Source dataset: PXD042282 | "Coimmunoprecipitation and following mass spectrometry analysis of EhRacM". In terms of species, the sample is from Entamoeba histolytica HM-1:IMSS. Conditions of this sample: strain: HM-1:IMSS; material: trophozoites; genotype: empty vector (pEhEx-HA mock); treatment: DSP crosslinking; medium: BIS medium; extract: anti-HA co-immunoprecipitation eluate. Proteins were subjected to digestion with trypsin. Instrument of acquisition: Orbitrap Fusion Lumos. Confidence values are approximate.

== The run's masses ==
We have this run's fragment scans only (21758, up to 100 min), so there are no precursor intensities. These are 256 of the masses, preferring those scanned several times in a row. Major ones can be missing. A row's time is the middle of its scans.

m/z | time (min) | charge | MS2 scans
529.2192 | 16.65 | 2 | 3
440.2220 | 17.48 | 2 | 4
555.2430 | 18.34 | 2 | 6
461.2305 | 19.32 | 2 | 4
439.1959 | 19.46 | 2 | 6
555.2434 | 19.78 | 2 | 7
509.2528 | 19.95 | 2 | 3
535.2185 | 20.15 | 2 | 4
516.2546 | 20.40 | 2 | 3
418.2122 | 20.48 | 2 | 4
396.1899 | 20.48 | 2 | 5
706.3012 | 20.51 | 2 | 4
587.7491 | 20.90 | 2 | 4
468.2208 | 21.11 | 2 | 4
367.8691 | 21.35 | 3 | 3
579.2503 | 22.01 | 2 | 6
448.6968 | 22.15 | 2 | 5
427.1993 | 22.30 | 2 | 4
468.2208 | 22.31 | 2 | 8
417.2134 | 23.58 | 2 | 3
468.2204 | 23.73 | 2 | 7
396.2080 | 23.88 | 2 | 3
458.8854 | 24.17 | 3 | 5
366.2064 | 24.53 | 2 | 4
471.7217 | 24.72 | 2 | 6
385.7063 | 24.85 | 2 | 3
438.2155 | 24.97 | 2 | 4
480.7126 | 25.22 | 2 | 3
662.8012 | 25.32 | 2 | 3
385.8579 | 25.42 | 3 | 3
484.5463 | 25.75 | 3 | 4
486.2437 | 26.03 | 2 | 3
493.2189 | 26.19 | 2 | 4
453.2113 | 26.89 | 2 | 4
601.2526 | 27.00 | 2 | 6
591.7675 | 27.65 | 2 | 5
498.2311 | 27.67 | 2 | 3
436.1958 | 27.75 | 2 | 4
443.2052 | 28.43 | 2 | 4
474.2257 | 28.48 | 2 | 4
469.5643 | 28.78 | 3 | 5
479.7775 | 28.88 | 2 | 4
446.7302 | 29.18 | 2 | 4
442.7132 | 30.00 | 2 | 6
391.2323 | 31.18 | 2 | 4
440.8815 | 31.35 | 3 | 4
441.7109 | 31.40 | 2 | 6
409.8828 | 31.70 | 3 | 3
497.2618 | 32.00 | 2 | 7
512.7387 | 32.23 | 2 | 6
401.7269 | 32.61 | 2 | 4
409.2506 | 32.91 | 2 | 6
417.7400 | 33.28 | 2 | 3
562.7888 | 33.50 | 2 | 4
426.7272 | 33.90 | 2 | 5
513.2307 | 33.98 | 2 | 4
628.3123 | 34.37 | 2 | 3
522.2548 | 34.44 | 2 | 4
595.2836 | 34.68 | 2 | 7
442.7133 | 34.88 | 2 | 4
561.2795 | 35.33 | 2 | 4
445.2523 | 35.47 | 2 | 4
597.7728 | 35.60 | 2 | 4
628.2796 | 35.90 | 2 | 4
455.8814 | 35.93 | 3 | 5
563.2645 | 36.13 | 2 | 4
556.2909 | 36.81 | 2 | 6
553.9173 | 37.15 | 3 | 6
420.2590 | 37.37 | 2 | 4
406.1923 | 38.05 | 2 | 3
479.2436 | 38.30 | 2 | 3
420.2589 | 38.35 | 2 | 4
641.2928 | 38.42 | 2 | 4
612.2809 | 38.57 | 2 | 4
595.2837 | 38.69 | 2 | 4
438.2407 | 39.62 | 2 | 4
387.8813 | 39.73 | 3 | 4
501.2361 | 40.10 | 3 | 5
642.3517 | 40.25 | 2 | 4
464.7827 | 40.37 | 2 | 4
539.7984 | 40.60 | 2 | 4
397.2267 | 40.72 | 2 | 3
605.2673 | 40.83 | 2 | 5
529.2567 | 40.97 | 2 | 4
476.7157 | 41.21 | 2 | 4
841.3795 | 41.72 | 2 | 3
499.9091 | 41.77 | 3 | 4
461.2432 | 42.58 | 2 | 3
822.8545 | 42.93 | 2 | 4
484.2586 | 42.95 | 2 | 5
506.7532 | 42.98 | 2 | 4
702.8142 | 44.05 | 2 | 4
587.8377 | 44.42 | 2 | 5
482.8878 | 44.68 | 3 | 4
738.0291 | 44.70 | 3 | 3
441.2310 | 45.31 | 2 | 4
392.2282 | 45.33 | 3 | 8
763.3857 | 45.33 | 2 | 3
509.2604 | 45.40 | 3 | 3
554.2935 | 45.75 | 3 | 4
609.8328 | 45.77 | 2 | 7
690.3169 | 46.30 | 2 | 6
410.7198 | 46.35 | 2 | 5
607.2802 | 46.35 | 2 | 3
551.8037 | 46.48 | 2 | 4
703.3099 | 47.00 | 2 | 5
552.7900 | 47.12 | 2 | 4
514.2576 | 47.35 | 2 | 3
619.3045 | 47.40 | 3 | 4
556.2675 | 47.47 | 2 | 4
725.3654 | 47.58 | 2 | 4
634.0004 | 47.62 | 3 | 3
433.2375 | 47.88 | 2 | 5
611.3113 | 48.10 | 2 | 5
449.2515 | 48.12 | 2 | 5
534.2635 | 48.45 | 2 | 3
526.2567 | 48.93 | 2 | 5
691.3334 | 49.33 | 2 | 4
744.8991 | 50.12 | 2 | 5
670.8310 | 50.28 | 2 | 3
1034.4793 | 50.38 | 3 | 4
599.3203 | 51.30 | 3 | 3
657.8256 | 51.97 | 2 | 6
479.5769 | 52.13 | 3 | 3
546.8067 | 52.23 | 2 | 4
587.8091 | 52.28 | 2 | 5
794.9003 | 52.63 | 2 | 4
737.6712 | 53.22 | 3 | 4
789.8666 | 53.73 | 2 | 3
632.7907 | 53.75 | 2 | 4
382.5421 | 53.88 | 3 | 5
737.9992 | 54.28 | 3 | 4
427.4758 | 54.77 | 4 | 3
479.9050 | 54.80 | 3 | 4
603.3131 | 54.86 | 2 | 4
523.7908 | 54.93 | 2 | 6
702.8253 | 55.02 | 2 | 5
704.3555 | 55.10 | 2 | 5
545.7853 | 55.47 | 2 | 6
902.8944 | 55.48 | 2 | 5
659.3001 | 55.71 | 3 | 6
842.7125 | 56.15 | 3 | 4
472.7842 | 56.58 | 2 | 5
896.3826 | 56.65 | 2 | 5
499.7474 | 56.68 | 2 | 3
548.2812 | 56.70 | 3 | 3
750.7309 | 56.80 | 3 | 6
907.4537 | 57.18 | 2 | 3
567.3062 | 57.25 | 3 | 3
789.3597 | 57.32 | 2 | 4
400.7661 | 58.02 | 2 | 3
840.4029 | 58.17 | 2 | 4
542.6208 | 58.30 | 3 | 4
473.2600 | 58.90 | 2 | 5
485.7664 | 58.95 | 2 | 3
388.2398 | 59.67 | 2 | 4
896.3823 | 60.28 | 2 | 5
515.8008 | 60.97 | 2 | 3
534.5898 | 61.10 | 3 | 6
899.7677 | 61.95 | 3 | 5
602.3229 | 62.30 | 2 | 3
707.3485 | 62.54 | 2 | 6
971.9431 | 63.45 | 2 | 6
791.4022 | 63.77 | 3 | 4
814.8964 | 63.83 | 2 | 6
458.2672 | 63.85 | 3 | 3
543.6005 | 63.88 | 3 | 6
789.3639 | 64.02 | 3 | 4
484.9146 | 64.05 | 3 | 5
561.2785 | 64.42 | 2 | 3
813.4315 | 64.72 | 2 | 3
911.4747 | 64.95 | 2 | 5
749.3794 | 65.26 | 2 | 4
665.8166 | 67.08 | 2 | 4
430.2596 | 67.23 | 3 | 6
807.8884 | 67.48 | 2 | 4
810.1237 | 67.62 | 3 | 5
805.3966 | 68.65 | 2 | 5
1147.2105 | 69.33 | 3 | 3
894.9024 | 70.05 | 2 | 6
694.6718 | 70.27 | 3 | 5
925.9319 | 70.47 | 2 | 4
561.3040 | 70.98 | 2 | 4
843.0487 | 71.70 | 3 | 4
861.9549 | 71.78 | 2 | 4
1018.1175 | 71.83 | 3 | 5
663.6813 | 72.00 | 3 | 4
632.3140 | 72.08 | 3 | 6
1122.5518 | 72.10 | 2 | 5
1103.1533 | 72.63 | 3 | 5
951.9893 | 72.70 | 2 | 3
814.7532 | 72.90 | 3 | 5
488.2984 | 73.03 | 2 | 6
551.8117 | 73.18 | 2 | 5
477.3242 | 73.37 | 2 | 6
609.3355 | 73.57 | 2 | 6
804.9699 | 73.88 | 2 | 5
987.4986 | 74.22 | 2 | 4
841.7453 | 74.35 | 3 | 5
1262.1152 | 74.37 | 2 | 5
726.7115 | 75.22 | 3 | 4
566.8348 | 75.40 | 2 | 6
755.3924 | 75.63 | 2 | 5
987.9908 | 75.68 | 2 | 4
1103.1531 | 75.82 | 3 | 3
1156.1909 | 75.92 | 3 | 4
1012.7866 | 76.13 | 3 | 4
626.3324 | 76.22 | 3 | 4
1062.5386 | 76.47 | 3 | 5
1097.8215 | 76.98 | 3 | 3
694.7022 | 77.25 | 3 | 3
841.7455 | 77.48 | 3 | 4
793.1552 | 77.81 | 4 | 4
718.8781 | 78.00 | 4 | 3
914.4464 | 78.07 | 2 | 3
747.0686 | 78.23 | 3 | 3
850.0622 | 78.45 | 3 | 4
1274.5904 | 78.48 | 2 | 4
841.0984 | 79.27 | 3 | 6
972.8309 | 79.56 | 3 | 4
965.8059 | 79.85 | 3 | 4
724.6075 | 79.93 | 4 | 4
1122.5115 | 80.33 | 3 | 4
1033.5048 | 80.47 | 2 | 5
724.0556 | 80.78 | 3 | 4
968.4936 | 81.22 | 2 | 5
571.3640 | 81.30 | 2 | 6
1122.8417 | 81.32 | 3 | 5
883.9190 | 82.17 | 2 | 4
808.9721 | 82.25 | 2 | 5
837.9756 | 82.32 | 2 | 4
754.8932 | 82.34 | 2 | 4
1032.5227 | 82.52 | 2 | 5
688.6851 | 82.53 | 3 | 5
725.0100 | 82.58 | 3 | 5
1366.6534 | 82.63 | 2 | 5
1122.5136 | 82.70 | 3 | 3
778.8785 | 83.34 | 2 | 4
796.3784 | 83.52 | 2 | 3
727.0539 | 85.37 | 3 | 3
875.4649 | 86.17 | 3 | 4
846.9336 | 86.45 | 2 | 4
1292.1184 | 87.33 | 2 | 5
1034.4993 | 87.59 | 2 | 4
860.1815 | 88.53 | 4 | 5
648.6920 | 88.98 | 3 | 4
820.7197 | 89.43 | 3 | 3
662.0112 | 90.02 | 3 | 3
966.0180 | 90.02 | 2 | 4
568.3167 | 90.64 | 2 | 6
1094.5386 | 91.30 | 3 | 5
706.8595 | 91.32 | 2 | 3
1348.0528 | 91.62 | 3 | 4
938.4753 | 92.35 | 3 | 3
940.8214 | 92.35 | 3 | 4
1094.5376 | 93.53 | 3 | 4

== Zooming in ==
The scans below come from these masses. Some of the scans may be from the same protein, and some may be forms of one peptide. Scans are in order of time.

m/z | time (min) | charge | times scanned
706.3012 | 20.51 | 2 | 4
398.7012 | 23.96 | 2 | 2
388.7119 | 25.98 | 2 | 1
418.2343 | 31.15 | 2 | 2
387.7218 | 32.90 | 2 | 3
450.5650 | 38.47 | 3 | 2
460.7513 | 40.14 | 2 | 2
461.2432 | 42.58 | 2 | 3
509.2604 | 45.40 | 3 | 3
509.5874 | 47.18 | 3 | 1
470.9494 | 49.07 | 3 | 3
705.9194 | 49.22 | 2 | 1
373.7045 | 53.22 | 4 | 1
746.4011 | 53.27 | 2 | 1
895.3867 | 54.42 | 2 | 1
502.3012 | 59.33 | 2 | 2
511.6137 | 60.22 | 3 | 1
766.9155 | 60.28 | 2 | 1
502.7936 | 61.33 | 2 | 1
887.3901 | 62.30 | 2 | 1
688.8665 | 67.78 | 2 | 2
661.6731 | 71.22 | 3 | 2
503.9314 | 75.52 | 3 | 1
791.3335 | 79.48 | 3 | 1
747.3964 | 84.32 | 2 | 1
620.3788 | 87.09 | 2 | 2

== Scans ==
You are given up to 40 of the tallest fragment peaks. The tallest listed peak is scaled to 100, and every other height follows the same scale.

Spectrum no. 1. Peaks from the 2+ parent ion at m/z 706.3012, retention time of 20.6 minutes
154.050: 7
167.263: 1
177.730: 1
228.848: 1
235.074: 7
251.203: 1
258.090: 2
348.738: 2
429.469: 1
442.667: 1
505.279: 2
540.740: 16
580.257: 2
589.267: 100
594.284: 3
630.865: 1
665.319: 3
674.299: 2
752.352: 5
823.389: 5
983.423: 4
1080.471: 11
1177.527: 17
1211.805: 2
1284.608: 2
Proposed sequence: SM[+15.9949]PPC[+57.0215]ASASGSTSR (99%)
Peak annotations:
594.284 → y6
665.319 → y7
752.352 → y8
823.389 → y9
983.423 → y10
1080.471 → y11
540.740 → y11++
1177.527 → y12
589.267 → y12++
235.074 → b2
580.257 → y12-H2O++
674.299 → precursor-CH4SO++
258.090 → internal-PC[+57.0215]

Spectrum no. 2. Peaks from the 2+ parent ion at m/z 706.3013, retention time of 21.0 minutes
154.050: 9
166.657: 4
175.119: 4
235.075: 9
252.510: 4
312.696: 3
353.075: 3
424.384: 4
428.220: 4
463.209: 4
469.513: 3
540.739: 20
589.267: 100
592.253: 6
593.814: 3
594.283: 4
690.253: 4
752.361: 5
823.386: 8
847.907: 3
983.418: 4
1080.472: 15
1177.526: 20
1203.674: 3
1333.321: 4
The same precursor as scan 1 and at about the same time. Shared peaks include scan 1's b2, y6, y9, y10, y11, y11++, y12 and y12++.
Proposed sequence: SM[+15.9949]PPC[+57.0215]ASASGSTSR (99%)
Peak annotations:
175.119 → y1
594.283 → y6
823.386 → y9
983.418 → y10
1080.472 → y11
540.739 → y11++
1177.526 → y12
589.267 → y12++
235.075 → b2

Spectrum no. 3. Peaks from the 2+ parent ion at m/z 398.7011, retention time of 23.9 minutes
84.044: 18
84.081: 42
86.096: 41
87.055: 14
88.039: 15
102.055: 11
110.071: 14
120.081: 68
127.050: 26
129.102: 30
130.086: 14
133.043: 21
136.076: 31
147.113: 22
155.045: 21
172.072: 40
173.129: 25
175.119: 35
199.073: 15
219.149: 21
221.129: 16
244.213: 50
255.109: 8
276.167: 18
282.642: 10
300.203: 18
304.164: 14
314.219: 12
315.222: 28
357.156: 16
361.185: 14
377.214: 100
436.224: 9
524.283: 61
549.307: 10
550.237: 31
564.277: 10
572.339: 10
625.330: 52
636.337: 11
Proposed sequence: GNTFTTR (99%)
Peak annotations:
175.119 → y1
276.167 → y2
377.214 → y3
524.283 → y4
625.330 → y5
172.072 → b2
304.164 → y5-H2O++
361.185 → y6-H2O++
155.045 → b2-NH3
255.109 → b3-H2O
87.055 → imm(N)
120.081 → imm(F)

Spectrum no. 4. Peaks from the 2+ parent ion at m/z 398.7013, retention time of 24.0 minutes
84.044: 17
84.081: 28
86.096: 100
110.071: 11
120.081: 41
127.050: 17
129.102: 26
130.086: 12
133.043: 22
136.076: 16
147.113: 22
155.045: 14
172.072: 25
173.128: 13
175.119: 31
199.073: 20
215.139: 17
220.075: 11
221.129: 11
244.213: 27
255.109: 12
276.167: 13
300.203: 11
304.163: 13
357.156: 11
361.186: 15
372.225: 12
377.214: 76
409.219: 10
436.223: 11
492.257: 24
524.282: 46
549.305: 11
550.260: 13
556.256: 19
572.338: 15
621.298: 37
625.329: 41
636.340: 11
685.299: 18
The same precursor as scan 3 and at about the same time. The peaks in common include scan 3's b2, y1, y2, y3, y4 and y5.
Proposed sequence: GNTFTTR (99%)
Peak annotations:
175.119 → y1
276.167 → y2
377.214 → y3
524.282 → y4
625.329 → y5
172.072 → b2
304.163 → y5-H2O++
361.186 → y6-H2O++
155.045 → b2-NH3
255.109 → b3-H2O
120.081 → imm(F)

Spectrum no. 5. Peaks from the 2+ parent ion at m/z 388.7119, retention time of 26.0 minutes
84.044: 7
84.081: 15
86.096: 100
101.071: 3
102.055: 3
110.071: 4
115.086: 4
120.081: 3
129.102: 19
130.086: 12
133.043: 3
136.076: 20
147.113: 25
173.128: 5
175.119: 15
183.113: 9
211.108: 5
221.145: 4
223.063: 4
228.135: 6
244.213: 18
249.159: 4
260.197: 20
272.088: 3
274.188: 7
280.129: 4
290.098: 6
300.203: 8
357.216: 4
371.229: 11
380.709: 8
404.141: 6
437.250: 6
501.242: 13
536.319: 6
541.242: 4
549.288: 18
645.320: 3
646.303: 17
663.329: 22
Proposed sequence: LNSSDLK (99%)
Peak annotations:
147.113 → y1
260.197 → y2
549.288 → y5
663.329 → y6
228.135 → b2
129.102 → y1-H2O
130.086 → y1-NH3
357.216 → y3-H2O
645.320 → y6-H2O
646.303 → y6-NH3
211.108 → b2-NH3
272.088 → internal-SSD-H2O
290.098 → internal-SSD
404.141 → internal-NSSD
84.081 → imm(K-NH3)
86.096 → imm(L/I)

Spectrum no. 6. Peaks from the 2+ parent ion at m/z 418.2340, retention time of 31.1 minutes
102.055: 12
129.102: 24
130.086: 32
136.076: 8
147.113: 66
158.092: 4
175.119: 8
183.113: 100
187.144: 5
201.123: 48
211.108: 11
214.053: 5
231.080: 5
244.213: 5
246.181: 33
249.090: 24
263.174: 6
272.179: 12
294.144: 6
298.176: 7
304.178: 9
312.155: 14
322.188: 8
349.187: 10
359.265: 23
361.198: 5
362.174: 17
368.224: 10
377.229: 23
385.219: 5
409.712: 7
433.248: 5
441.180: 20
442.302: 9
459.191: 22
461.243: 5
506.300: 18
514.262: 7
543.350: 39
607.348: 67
Proposed sequence: EVTM[+15.9949]IVK (98%)
Peak annotations:
147.113 → y1
246.181 → y2
359.265 → y3
506.300 → y4
607.348 → y5
304.178 → y5++
129.102 → y1-H2O
130.086 → y1-NH3
442.302 → y4-CH4SO
543.350 → y5-CH4SO
272.179 → y5-CH4SO++
211.108 → b2-H2O
312.155 → b3-H2O
459.191 → b4-H2O
102.055 → a1
201.123 → a2
231.080 → internal-TM[+15.9949]-H2O
249.090 → internal-TM[+15.9949]
362.174 → internal-TM[+15.9949]I
461.243 → internal-VTM[+15.9949]I

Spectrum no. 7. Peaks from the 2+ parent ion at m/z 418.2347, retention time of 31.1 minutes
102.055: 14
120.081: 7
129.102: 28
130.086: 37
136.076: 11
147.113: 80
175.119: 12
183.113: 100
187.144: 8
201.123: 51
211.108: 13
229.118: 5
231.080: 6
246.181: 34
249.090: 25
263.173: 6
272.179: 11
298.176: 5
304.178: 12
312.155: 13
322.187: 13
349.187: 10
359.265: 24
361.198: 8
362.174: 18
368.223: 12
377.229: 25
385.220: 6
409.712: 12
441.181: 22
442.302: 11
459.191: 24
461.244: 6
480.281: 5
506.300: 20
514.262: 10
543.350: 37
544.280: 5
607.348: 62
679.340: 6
The same precursor as scan 6 and at about the same time. Shared peaks include scan 6's y1, y2, y3, y4, y5 and y5++.
Proposed sequence: EVTM[+15.9949]IVK (95%)
Peak annotations:
147.113 → y1
246.181 → y2
359.265 → y3
506.300 → y4
607.348 → y5
304.178 → y5++
229.118 → b2
129.102 → y1-H2O
130.086 → y1-NH3
442.302 → y4-CH4SO
543.350 → y5-CH4SO
272.179 → y5-CH4SO++
211.108 → b2-H2O
312.155 → b3-H2O
459.191 → b4-H2O
102.055 → a1
201.123 → a2
231.080 → internal-TM[+15.9949]-H2O
249.090 → internal-TM[+15.9949]
362.174 → internal-TM[+15.9949]I
461.244 → internal-VTM[+15.9949]I

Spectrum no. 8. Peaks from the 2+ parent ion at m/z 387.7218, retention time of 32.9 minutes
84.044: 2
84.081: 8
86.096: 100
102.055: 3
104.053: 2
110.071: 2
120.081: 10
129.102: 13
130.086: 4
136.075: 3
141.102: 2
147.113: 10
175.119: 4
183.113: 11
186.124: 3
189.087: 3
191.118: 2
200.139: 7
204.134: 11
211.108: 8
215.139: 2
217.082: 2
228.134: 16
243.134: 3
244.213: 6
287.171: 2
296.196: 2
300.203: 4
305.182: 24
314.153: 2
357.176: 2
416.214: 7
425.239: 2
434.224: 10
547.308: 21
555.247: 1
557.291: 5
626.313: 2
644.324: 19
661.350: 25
Proposed sequence: LNLETGK (99%)
Peak annotations:
147.113 → y1
204.134 → y2
305.182 → y3
434.224 → y4
547.308 → y5
661.350 → y6
228.134 → b2
129.102 → y1-H2O
130.086 → y1-NH3
186.124 → y2-H2O
287.171 → y3-H2O
416.214 → y4-H2O
644.324 → y6-NH3
211.108 → b2-NH3
200.139 → a2
215.139 → internal-LE-CO
243.134 → internal-LE
357.176 → internal-NLE
84.044 → imm(E-H2O)
84.081 → imm(K-NH3)
86.096 → imm(L/I)
102.055 → imm(E)

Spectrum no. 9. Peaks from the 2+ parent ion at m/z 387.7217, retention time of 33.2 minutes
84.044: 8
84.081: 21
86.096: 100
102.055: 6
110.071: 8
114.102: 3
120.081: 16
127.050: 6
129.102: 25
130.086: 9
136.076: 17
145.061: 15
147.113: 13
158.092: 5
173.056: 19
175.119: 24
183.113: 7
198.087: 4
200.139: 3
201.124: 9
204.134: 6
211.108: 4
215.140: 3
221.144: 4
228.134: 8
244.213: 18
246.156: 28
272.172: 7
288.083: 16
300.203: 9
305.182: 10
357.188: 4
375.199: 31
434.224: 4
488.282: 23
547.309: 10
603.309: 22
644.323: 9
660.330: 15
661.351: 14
Same precursor as scan 8 and at about the same time. The peaks in common include scan 8's b2, y1, y2, y3, y4, y5 and y6.
Proposed sequence: LNLETGK (99%)
Peak annotations:
147.113 → y1
204.134 → y2
305.182 → y3
434.224 → y4
547.309 → y5
661.351 → y6
228.134 → b2
129.102 → y1-H2O
130.086 → y1-NH3
644.323 → y6-NH3
211.108 → b2-NH3
200.139 → a2
84.044 → imm(E-H2O)
84.081 → imm(K-NH3)
86.096 → imm(L/I)
102.055 → imm(E)

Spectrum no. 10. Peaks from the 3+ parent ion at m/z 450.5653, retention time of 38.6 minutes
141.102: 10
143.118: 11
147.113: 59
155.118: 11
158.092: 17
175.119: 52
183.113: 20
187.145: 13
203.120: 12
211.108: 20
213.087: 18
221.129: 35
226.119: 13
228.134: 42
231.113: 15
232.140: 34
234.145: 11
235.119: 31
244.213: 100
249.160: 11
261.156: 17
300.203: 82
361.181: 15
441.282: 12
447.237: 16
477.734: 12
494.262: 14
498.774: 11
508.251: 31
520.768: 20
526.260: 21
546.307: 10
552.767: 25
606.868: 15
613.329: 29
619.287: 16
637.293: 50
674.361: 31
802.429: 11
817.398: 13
Proposed sequence: LNAPHHWM[+15.9949]LSK (99%)
Peak annotations:
147.113 → y1
234.145 → y2
494.262 → y4
817.398 → y6
477.734 → y7++
526.260 → y8++
228.134 → b2
211.108 → b2-NH3

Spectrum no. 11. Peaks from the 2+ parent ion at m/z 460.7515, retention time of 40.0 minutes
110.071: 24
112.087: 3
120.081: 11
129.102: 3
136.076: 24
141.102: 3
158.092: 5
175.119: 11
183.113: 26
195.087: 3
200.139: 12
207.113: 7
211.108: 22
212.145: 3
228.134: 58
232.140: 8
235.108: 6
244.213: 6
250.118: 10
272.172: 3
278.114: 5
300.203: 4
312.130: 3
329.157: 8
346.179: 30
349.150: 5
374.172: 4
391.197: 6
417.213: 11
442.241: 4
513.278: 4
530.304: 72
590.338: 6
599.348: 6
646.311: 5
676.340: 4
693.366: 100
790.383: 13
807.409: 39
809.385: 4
Proposed sequence: LNYALNGR (99%)
Peak annotations:
175.119 → y1
232.140 → y2
346.179 → y3
530.304 → y5
693.366 → y6
807.409 → y7
228.134 → b2
391.197 → b3
158.092 → y1-NH3
329.157 → y3-NH3
442.241 → y4-NH3
513.278 → y5-NH3
676.340 → y6-NH3
790.383 → y7-NH3
211.108 → b2-NH3
374.172 → b3-NH3
200.139 → a2
207.113 → internal-YA-CO
235.108 → internal-YA
250.118 → internal-NY-CO
278.114 → internal-NY
349.150 → internal-NYA
112.087 → imm(R-NH3)
136.076 → imm(Y)

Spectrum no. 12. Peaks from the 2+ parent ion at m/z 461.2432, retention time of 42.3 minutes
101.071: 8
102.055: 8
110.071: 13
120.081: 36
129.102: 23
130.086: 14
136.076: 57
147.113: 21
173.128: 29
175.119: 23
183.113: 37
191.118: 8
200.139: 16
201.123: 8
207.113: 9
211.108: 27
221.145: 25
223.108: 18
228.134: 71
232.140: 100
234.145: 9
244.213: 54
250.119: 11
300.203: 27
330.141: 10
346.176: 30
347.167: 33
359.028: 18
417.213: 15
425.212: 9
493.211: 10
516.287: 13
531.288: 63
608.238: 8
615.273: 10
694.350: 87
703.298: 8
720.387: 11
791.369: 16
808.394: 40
Against scan 11, the neutral mass is about 0.98 Da heavier. The peaks in common include scan 11's b2, y1 and y2. Shifted by that mass: that scan's y3 to 347.167, y5 to 531.288, y6 to 694.350, y7 to 808.394.
Proposed sequence: LNYALN[+0.9840]GR (99%)
Peak annotations:
175.119 → y1
232.140 → y2
347.167 → y3
531.288 → y5
694.350 → y6
808.394 → y7
228.134 → b2
330.141 → y3-NH3
791.369 → y7-NH3
211.108 → b2-NH3
200.139 → a2
136.076 → imm(Y)

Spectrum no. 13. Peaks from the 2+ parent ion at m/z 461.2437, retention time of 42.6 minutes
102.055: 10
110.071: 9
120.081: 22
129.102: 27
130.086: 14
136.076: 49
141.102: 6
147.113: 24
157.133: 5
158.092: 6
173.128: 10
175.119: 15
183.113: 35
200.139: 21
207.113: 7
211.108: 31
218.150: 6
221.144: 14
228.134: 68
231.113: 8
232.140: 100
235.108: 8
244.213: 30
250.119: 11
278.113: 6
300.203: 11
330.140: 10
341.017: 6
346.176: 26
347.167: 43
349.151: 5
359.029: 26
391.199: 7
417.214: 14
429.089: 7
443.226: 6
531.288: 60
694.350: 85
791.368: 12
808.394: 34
The same precursor as scan 12 and at about the same time. The peaks in common include that scan's b2, y1, y2, y3, y5, y6 and y7.
Proposed sequence: LNYALN[+0.9840]GR (99%)
Peak annotations:
175.119 → y1
232.140 → y2
347.167 → y3
531.288 → y5
694.350 → y6
808.394 → y7
228.134 → b2
391.199 → b3
158.092 → y1-NH3
330.140 → y3-NH3
443.226 → y4-NH3
791.368 → y7-NH3
211.108 → b2-NH3
200.139 → a2
207.113 → internal-YA-CO
235.108 → internal-YA
250.119 → internal-NY-CO
278.113 → internal-NY
349.151 → internal-NYA
136.076 → imm(Y)

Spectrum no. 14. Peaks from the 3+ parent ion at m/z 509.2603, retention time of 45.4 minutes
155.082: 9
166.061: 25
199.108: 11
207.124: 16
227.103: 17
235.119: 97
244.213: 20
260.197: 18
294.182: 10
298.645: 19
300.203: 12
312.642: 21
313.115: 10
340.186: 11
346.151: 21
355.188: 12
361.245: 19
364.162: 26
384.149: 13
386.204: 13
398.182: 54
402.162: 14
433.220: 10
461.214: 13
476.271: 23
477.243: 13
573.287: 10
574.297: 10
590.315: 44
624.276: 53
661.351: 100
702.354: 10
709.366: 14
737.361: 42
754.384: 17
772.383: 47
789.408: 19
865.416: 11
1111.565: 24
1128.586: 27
Proposed sequence: YPHPELQANDTIK (99%)
Peak annotations:
260.197 → y2
361.245 → y3
476.271 → y4
590.315 → y5
661.351 → y6
789.408 → y7
1128.586 → y10
398.182 → b3
624.276 → b5
312.642 → b5++
737.361 → b6
865.416 → b7
573.287 → y5-NH3
772.383 → y7-NH3
386.204 → y7-H2O++
1111.565 → y10-NH3
709.366 → a6
199.108 → internal-PE-CO
207.124 → internal-PH-CO
227.103 → internal-PE
235.119 → internal-PH
340.186 → internal-PEL
346.151 → internal-HPE-H2O
364.162 → internal-HPE
402.162 → internal-ANDT
461.214 → internal-PHPE
477.243 → internal-HPEL
574.297 → internal-PHPEL
702.354 → internal-PHPELQ

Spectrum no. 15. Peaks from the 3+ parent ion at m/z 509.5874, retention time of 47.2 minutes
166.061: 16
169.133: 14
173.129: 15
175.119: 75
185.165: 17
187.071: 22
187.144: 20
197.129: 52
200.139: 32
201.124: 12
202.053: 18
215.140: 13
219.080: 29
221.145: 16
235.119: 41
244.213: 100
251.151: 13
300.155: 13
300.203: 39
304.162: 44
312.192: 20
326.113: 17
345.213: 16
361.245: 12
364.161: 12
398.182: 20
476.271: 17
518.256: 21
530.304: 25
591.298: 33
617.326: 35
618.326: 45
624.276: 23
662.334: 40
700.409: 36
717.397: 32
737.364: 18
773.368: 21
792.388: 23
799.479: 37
Against scan 14, this peptide measures about 0.98 Da heavier. The peaks in common include scan 14's b3, b5, b6, y3 and y4. Moved by the same mass: that scan's y5 to 591.298, y6 to 662.334.
Proposed sequence: YPHPELQAN[+0.9840]DTIK (99%)
Peak annotations:
361.245 → y3
476.271 → y4
591.298 → y5
662.334 → y6
398.182 → b3
624.276 → b5
737.364 → b6
773.368 → y7-NH3

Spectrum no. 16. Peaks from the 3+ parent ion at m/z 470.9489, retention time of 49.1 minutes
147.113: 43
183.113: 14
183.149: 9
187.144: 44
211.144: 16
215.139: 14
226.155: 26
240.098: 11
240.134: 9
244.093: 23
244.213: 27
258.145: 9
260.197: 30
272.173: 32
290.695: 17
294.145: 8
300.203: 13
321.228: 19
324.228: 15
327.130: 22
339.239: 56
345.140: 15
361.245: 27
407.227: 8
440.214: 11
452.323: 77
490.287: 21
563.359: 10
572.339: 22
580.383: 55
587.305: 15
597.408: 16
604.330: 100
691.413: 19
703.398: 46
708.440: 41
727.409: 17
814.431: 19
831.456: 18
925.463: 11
Proposed sequence: KPLLQQVNETIK (99%)
Peak annotations:
147.113 → y1
260.197 → y2
361.245 → y3
490.287 → y4
604.330 → y5
703.398 → y6
831.456 → y7
226.155 → b2
339.239 → b3
452.323 → b4
580.383 → b5
290.695 → b5++
708.440 → b6
587.305 → y5-NH3
814.431 → y7-NH3
407.227 → y7-H2O++
321.228 → b3-H2O
563.359 → b5-NH3
691.413 → b6-NH3
183.149 → internal-PL-CO
187.144 → internal-TI-CO
211.144 → internal-PL
215.139 → internal-TI
244.093 → internal-NE
324.228 → internal-PLL
327.130 → internal-NET-H2O
345.140 → internal-NET

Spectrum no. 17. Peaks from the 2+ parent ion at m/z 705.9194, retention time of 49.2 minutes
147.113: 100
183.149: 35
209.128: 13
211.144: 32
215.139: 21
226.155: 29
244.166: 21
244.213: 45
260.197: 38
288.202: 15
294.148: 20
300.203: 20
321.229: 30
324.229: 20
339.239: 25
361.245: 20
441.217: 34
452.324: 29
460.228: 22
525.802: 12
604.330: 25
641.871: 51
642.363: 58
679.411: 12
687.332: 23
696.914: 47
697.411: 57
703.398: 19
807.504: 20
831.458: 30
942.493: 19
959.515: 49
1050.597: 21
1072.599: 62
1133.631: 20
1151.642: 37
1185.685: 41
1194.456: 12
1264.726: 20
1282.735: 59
Same neutral mass as scan 16, in a different charge state and at about the same time. Shared peaks include that scan's b3, b4, y1, y2, y3, y5, y6 and y7.
Proposed sequence: KPLLQQVNETIK (99%)
Peak annotations:
147.113 → y1
260.197 → y2
361.245 → y3
604.330 → y5
703.398 → y6
831.458 → y7
959.515 → y8
1072.599 → y9
1185.685 → y10
1282.735 → y11
641.871 → y11++
226.155 → b2
339.239 → b3
452.324 → b4
807.504 → b7
1050.597 → b9
525.802 → b9++
1151.642 → b10
1264.726 → b11
942.493 → y8-NH3
209.128 → b2-NH3
321.229 → b3-H2O
1133.631 → b10-H2O
696.914 → precursor-H2O++
697.411 → precursor-NH3++
183.149 → internal-PL-CO
211.144 → internal-PL
215.139 → internal-TI
324.229 → internal-PLL
679.411 → internal-PLLQQV

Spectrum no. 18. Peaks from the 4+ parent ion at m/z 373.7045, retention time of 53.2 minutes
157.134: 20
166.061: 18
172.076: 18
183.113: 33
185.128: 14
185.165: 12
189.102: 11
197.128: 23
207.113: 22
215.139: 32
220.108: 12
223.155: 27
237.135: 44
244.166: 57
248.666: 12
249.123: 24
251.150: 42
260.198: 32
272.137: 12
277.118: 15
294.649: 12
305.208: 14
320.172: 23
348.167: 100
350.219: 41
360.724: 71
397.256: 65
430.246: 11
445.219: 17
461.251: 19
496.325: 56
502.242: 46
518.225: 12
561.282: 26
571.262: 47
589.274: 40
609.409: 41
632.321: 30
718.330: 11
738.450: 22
Proposed sequence: EVHPGSFEIVHIK (90%)
Peak annotations:
260.198 → y2
397.256 → y3
496.325 → y4
248.666 → y4++
609.409 → y5
305.208 → y5++
738.450 → y6
360.724 → y6-H2O++
348.167 → b3-H2O
445.219 → b4-H2O
502.242 → b5-H2O
589.274 → b6-H2O
223.155 → internal-HI-CO
237.135 → internal-VH
249.123 → internal-FE-CO
251.150 → internal-HI
277.118 → internal-FE
350.219 → internal-IVH
518.225 → internal-PGSFE

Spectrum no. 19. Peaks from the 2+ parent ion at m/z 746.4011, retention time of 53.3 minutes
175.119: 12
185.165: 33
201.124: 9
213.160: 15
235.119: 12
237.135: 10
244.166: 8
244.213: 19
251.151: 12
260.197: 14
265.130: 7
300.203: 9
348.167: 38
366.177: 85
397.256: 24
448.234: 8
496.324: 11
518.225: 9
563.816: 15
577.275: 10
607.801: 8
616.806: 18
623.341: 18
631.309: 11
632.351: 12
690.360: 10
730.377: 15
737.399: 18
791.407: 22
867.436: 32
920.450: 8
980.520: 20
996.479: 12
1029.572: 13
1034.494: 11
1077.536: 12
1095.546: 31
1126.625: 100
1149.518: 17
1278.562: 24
Same neutral mass as scan 18, at another charge and at about the same time. The peaks in common include that scan's y2, y3 and y4.
Proposed sequence: EVHPGSFEIVHIK (99%)
Peak annotations:
260.197 → y2
397.256 → y3
496.324 → y4
1029.572 → y9
1126.625 → y10
563.816 → y10++
632.351 → y11++
366.177 → b3
996.479 → b9
1095.546 → b10
616.806 → b11++
623.341 → y11-H2O++
348.167 → b3-H2O
1077.536 → b10-H2O
607.801 → b11-H2O++
201.124 → a2
737.399 → precursor-H2O++
185.165 → internal-IV-CO
213.160 → internal-IV
235.119 → internal-HP
237.135 → internal-VH
251.151 → internal-HI
518.225 → internal-PGSFE
631.309 → internal-PGSFEI

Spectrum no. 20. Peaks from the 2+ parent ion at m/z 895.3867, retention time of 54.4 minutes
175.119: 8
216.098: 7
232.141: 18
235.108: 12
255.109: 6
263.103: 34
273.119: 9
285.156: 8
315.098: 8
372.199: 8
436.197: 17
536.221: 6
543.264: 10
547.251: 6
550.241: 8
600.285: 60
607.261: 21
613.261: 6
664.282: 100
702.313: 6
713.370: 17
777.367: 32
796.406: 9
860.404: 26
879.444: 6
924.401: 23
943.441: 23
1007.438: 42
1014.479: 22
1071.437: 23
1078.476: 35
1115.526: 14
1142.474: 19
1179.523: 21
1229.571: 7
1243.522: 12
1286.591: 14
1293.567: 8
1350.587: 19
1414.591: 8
Proposed sequence: FDIGNTAMM[+31.9898]IGGNGM[+15.9949]GR (50%); FDIGNTAM[+31.9898]MIGGNGM[+15.9949]GR (40%)
Positional isomers that this scan does not fully resolve.
Peak annotations (best match):
175.119 → y1
232.141 → y2
436.197 → y4
550.241 → y5
607.261 → y6
664.282 → y7
777.367 → y8
1071.437 → y10
536.221 → y10++
1142.474 → y11
1243.522 → y12
1414.591 → y14
263.103 → b2
547.251 → b5
372.199 → y4-CH4SO
543.264 → y6-CH4SO
600.285 → y7-CH4SO
713.370 → y8-CH4SO
1007.438 → y10-CH4SO
1078.476 → y11-CH4SO
1179.523 → y12-CH4SO
613.261 → y12-H2O++
1293.567 → y13-CH4SO
1350.587 → y14-CH4SO
702.313 → b7-NH3
235.108 → a2
216.098 → internal-NT
255.109 → internal-GNT-H2O
273.119 → internal-GNT
285.156 → internal-IGN

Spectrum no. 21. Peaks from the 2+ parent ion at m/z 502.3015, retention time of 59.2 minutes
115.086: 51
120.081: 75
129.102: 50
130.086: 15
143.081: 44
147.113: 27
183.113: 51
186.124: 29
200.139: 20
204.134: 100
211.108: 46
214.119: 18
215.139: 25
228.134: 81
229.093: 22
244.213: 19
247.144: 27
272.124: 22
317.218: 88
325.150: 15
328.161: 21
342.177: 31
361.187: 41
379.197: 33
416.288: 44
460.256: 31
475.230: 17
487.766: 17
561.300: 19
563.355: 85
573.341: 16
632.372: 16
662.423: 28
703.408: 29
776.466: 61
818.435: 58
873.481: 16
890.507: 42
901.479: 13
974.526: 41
Proposed sequence: LNNVFVIGK (99%)
Peak annotations:
147.113 → y1
204.134 → y2
317.218 → y3
416.288 → y4
563.355 → y5
662.423 → y6
776.466 → y7
890.507 → y8
228.134 → b2
342.177 → b3
129.102 → y1-H2O
130.086 → y1-NH3
186.124 → y2-H2O
873.481 → y8-NH3
211.108 → b2-NH3
325.150 → b3-NH3
200.139 → a2
214.119 → internal-NV
229.093 → internal-NN
247.144 → internal-VF
328.161 → internal-NNV
361.187 → internal-NVF
460.256 → internal-NVFV
475.230 → internal-NNVF
120.081 → imm(F)

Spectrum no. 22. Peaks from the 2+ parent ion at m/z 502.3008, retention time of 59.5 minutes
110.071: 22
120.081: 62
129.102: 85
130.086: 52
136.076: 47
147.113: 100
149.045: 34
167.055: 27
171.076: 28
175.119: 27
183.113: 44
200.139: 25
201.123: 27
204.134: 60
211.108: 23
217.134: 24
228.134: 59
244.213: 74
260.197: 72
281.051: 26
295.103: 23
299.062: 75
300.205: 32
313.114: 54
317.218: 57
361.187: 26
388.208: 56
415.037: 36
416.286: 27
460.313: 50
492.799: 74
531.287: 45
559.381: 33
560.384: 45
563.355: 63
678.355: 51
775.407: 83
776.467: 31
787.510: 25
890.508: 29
Same precursor as scan 21 and at about the same time. Recurring here: scan 21's b2, y1, y2, y3, y4, y5, y7 and y8.
Proposed sequence: LNNVFVIGK (99%)
Peak annotations:
147.113 → y1
204.134 → y2
317.218 → y3
416.286 → y4
563.355 → y5
776.467 → y7
890.508 → y8
228.134 → b2
129.102 → y1-H2O
130.086 → y1-NH3
211.108 → b2-NH3
200.139 → a2
361.187 → internal-NVF
120.081 → imm(F)

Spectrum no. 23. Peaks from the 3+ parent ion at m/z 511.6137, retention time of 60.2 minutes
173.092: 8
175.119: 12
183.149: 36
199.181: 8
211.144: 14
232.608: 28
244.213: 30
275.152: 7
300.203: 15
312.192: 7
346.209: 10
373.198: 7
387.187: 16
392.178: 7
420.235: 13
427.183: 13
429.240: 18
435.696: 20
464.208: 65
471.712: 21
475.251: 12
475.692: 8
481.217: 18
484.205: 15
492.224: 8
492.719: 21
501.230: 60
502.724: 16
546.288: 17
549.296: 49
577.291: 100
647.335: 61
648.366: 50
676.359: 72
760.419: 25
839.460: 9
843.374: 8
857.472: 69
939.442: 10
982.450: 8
Proposed sequence: RFC[+57.0215]LVPLTAEQAK (99%)
Peak annotations:
346.209 → y3
475.251 → y4
546.288 → y5
647.335 → y6
760.419 → y7
857.472 → y8
429.240 → y8++
464.208 → b3
232.608 → b3++
577.291 → b4
676.359 → b5
839.460 → y8-H2O
420.235 → y8-H2O++
549.296 → a4
648.366 → a5
173.092 → internal-TA
183.149 → internal-PL-CO
211.144 → internal-PL
312.192 → internal-PLT

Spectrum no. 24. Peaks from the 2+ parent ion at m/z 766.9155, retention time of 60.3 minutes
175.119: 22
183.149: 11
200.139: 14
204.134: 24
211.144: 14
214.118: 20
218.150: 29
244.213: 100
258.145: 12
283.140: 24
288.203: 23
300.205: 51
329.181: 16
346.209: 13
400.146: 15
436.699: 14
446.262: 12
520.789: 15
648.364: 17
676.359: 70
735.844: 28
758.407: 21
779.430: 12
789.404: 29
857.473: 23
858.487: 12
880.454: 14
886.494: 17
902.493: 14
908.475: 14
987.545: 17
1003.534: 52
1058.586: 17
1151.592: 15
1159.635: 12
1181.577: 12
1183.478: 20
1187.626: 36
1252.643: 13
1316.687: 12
Same neutral mass as scan 23, at another charge and at about the same time. Shared peaks include scan 23's b5, y3 and y8.
Proposed sequence: RFC[+57.0215]LVPLTAEQAK (99%)
Peak annotations:
218.150 → y2
346.209 → y3
857.473 → y8
676.359 → b5
886.494 → b7
987.545 → b8
1058.586 → b9
1187.626 → b10
200.139 → y2-H2O
329.181 → y3-NH3
520.789 → b9-H2O++
648.364 → a5
1159.635 → a10
758.407 → precursor-NH3++

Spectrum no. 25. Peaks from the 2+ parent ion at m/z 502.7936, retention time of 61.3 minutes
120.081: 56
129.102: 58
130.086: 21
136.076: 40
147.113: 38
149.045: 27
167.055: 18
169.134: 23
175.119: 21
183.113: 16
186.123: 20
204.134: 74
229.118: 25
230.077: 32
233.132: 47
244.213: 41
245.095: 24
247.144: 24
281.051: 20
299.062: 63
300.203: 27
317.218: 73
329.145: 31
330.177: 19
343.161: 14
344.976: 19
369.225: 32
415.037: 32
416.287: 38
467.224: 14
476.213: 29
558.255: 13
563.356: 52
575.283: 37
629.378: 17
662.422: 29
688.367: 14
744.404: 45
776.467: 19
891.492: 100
Relative to scan 21, the neutral mass is about 0.98 Da heavier. Shared peaks include scan 21's y1, y2, y3, y4, y5, y6 and y7. Shifted by that mass: scan 21's b2 to 229.118, b3 to 343.161, y8 to 891.492.
Proposed sequence: LN[+0.9840]NVFVIGK (99%)
Peak annotations:
147.113 → y1
204.134 → y2
317.218 → y3
416.287 → y4
563.356 → y5
662.422 → y6
776.467 → y7
891.492 → y8
229.118 → b2
343.161 → b3
688.367 → b6
129.102 → y1-H2O
130.086 → y1-NH3
186.123 → y2-H2O
230.077 → internal-N[+0.9840]N
247.144 → internal-VF
329.145 → internal-N[+0.9840]NV
476.213 → internal-N[+0.9840]NVF
120.081 → imm(F)

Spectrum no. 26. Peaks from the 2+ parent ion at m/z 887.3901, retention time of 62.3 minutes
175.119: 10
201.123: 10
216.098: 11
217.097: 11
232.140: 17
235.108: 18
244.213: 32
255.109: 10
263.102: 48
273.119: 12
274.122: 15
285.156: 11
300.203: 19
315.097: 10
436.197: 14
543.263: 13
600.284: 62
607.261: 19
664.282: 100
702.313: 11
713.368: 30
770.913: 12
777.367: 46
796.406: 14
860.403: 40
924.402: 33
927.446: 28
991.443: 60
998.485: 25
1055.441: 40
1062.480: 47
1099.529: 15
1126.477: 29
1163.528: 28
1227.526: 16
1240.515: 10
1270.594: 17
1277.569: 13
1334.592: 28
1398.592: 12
Proposed sequence: FDIGNTAMM[+15.9949]IGGNGM[+15.9949]GR (98%)
Peak annotations:
175.119 → y1
232.140 → y2
436.197 → y4
607.261 → y6
664.282 → y7
777.367 → y8
924.402 → y9
1055.441 → y10
1126.477 → y11
1227.526 → y12
1398.592 → y14
263.102 → b2
543.263 → y6-CH4SO
600.284 → y7-CH4SO
713.368 → y8-CH4SO
860.403 → y9-CH4SO
991.443 → y10-CH4SO
1062.480 → y11-CH4SO
1163.528 → y12-CH4SO
1277.569 → y13-CH4SO
1334.592 → y14-CH4SO
702.313 → b7-NH3
235.108 → a2
216.098 → internal-NT
255.109 → internal-GNT-H2O
273.119 → internal-GNT
285.156 → internal-IGN

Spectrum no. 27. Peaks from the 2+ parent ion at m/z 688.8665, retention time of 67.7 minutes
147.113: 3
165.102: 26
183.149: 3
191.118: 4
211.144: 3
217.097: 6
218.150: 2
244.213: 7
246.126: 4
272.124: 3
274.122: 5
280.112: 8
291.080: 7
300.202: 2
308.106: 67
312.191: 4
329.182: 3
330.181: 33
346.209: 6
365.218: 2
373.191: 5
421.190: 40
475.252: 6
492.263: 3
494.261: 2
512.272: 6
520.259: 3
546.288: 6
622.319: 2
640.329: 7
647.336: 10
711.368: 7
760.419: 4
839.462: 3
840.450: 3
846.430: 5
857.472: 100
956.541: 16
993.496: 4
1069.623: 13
Against scan 24, the neutral mass is about 156.10 Da lighter. Shared peaks include scan 24's y2, y3 and y8. Shifted by that mass: scan 24's b5 to 520.259 (b4 here).
Proposed sequence: FC[+57.0215]LVPLTAEQAK (99%)
Peak annotations:
147.113 → y1
218.150 → y2
346.209 → y3
475.252 → y4
546.288 → y5
647.336 → y6
760.419 → y7
857.472 → y8
956.541 → y9
1069.623 → y10
308.106 → b2
421.190 → b3
520.259 → b4
329.182 → y3-NH3
839.462 → y8-H2O
840.450 → y8-NH3
280.112 → a2
492.263 → a4
183.149 → internal-PL-CO
211.144 → internal-PL
246.126 → internal-C[+57.0215]L-CO
274.122 → internal-C[+57.0215]L
312.191 → internal-PLT
373.191 → internal-C[+57.0215]LV
512.272 → internal-PLTAE
640.329 → internal-PLTAEQ

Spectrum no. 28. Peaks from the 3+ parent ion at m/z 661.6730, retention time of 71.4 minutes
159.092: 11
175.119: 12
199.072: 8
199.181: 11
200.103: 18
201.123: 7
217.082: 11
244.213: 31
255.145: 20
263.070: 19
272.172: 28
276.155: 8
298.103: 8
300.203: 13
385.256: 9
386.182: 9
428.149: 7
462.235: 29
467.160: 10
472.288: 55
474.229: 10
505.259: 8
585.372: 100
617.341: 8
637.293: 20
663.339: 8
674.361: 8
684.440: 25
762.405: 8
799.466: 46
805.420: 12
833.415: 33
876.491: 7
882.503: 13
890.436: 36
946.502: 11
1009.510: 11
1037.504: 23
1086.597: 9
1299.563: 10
Proposed sequence: TDTRYPVGFM[+15.9949]DVLSIPR (99%)
Peak annotations:
175.119 → y1
272.172 → y2
385.256 → y3
472.288 → y4
585.372 → y5
684.440 → y6
799.466 → y7
946.502 → y8
217.082 → b2
474.229 → b4
637.293 → b5
833.415 → b7
890.436 → b8
1037.504 → b9
1299.563 → b11
255.145 → y2-NH3
882.503 → y8-CH4SO
1086.597 → y10-CH4SO
199.072 → b2-H2O
805.420 → a7
1009.510 → a9
201.123 → internal-LS
263.070 → internal-M[+15.9949]D
467.160 → internal-GFM[+15.9949]D

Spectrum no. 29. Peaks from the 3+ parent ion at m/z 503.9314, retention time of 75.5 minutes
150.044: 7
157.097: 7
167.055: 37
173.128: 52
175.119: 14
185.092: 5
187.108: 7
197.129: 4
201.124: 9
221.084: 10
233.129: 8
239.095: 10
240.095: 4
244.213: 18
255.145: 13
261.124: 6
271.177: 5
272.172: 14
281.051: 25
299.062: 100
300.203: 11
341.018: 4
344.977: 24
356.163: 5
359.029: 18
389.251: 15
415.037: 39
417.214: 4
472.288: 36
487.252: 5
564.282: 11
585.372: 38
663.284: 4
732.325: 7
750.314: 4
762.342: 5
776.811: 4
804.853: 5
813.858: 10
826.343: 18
Compared with scan 28, this peptide measures about 473.22 Da lighter. Shared peaks include scan 28's y1, y2, y4 and y5. Moved by the same mass: that scan's b8 to 417.214 (b4 here), b9 to 564.282 (b5 here), b11 to 826.343 (b7 here).
Proposed sequence: YPVGFM[+15.9949]DVLSIPR (99%)
Peak annotations:
175.119 → y1
272.172 → y2
472.288 → y4
585.372 → y5
261.124 → b2
417.214 → b4
564.282 → b5
826.343 → b7
255.145 → y2-NH3
762.342 → b7-CH4SO
233.129 → a2
663.284 → internal-PVGFM[+15.9949]D

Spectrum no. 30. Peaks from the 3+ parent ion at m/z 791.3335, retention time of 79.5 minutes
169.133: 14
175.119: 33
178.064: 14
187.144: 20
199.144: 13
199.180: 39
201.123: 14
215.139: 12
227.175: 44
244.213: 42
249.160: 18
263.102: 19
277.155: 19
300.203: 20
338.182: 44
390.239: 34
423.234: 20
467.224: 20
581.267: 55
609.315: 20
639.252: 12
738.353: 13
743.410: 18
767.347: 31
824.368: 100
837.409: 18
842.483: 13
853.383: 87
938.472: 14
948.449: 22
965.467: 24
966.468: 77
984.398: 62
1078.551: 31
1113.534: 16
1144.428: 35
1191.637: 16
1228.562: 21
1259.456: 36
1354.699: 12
Proposed sequence: TLAHWEDIFDC[+57.0215]C[+57.0215]GWNEYR (99%)
Peak annotations:
175.119 → y1
338.182 → y2
467.224 → y3
581.267 → y4
767.347 → y5
824.368 → y6
984.398 → y7
1144.428 → y8
1259.456 → y9
215.139 → b2
423.234 → b4
609.315 → b5
738.353 → b6
853.383 → b7
966.468 → b8
1113.534 → b9
1228.562 → b10
948.449 → b8-H2O
187.144 → a2
938.472 → a8
263.102 → internal-FD

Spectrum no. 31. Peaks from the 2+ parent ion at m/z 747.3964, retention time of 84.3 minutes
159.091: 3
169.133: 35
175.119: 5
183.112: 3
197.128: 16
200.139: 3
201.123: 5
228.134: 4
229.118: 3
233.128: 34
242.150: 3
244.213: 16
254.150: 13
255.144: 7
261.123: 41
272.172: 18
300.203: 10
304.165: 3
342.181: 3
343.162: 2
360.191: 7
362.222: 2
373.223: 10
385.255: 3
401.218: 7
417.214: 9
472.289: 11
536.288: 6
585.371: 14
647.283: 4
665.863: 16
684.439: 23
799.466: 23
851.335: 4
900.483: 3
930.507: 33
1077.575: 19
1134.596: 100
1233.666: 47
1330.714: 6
Compared with scan 29, this peptide measures about 15.99 Da lighter. Shared peaks include scan 29's b2, b4, y1, y2, y4 and y5.
Proposed sequence: YPVGFMDVLSIPR (99%)
Peak annotations:
175.119 → y1
272.172 → y2
385.255 → y3
472.289 → y4
585.371 → y5
684.439 → y6
799.466 → y7
930.507 → y8
1077.575 → y9
1134.596 → y10
1233.666 → y11
1330.714 → y12
665.863 → y12++
261.123 → b2
360.191 → b3
417.214 → b4
255.144 → y2-NH3
342.181 → b3-H2O
233.128 → a2
169.133 → internal-PV-CO
183.112 → internal-LS-H2O
197.128 → internal-PV
201.123 → internal-LS
254.150 → internal-PVG
304.165 → internal-VGF
401.218 → internal-PVGF
647.283 → internal-PVGFMD

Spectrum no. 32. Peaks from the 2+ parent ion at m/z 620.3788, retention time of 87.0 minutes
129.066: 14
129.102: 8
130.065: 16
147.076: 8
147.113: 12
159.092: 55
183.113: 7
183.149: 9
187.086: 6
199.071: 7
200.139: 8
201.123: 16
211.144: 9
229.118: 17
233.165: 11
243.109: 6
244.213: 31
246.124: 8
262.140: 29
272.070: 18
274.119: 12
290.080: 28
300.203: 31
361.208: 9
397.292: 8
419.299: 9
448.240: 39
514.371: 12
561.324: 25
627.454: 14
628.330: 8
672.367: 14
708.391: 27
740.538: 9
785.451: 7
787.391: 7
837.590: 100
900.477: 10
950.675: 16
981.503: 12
Proposed sequence: EC[+57.0215]LPLILILR (99%)
Peak annotations:
514.371 → y4
627.454 → y5
740.538 → y6
837.590 → y7
419.299 → y7++
950.675 → y8
290.080 → b2
272.070 → b2-H2O

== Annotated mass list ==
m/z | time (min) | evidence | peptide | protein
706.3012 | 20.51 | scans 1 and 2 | SM[+15.9949]PPC[+57.0215]ASASGSTSR | Tetraspanin family protein (C4M269)
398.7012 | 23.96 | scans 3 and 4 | GNTFTTR | 40S ribosomal protein S4, putative (C4LYF4)
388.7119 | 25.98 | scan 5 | LNSSDLK | Tetraspanin family protein (C4M269)
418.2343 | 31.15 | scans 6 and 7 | EVTM[+15.9949]IVK | 40S ribosomal protein S4, putative (C4LYF4)
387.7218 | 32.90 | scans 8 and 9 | LNLETGK | 40S ribosomal protein S4, putative (C4LYF4)
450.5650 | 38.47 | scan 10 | LNAPHHWM[+15.9949]LSK | 40S ribosomal protein S4, putative (C4LYF4)
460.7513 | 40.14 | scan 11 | LNYALNGR | 40S ribosomal protein S4, putative (C4LYF4)
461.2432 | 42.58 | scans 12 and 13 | LNYALN[+0.9840]GR | 40S ribosomal protein S4, putative (C4LYF4)
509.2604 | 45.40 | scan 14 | YPHPELQANDTIK | 40S ribosomal protein S4, putative (C4LYF4)
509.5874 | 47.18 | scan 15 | YPHPELQAN[+0.9840]DTIK | 40S ribosomal protein S4, putative (C4LYF4)
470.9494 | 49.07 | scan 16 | KPLLQQVNETIK | 40S ribosomal protein S4, putative (C4LYF4)
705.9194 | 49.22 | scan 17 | KPLLQQVNETIK | 40S ribosomal protein S4, putative (C4LYF4)
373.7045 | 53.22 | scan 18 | EVHPGSFEIVHIK | 40S ribosomal protein S4, putative (C4LYF4)
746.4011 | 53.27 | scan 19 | EVHPGSFEIVHIK | 40S ribosomal protein S4, putative (C4LYF4)
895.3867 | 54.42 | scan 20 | FDIGNTAMM[+31.9898]IGGNGM[+15.9949]GR (site uncertain) | 40S ribosomal protein S4, putative (C4LYF4)
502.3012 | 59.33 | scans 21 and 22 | LNNVFVIGK | 40S ribosomal protein S4, putative (C4LYF4)
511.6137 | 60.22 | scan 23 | RFC[+57.0215]LVPLTAEQAK | 40S ribosomal protein S4, putative (C4LYF4)
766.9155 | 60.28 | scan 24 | RFC[+57.0215]LVPLTAEQAK | 40S ribosomal protein S4, putative (C4LYF4)
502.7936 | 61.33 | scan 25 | LN[+0.9840]NVFVIGK | 40S ribosomal protein S4, putative (C4LYF4)
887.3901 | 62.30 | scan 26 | FDIGNTAMM[+15.9949]IGGNGM[+15.9949]GR | 40S ribosomal protein S4, putative (C4LYF4)
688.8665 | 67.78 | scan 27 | FC[+57.0215]LVPLTAEQAK | 40S ribosomal protein S4, putative (C4LYF4)
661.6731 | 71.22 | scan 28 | TDTRYPVGFM[+15.9949]DVLSIPR | 40S ribosomal protein S4, putative (C4LYF4)
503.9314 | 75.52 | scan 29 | YPVGFM[+15.9949]DVLSIPR | 40S ribosomal protein S4, putative (C4LYF4)
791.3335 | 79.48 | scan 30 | TLAHWEDIFDC[+57.0215]C[+57.0215]GWNEYR | Tetraspanin family protein (C4M269)
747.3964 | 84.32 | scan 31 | YPVGFMDVLSIPR | 40S ribosomal protein S4, putative (C4LYF4)
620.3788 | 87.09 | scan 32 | EC[+57.0215]LPLILILR | 40S ribosomal protein S4, putative (C4LYF4)

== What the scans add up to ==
- Scans 1, 2, 5 and 30: 3 peptides of Tetraspanin family protein (EHI_174220, C4M269). These scans cover residues 43-49 and 124-155 of its 208 residues.
- Scans 3, 4, 6, 7, 8, 9, 10, 11, 12, 13, 14, 15, 16, 17, 18, 19, 20, 21, 22, 23, 24, 25, 26, 27, 28, 29, 31 and 32: 15 peptides of 40S ribosomal protein S4, putative (EHI_003940, C4LYF4). These scans cover residues 12-22, 40-49, 52-66, 78-94, 108-120, 149-168, 175-191, 199-211, 215-230 and 246-257 of its 326 residues.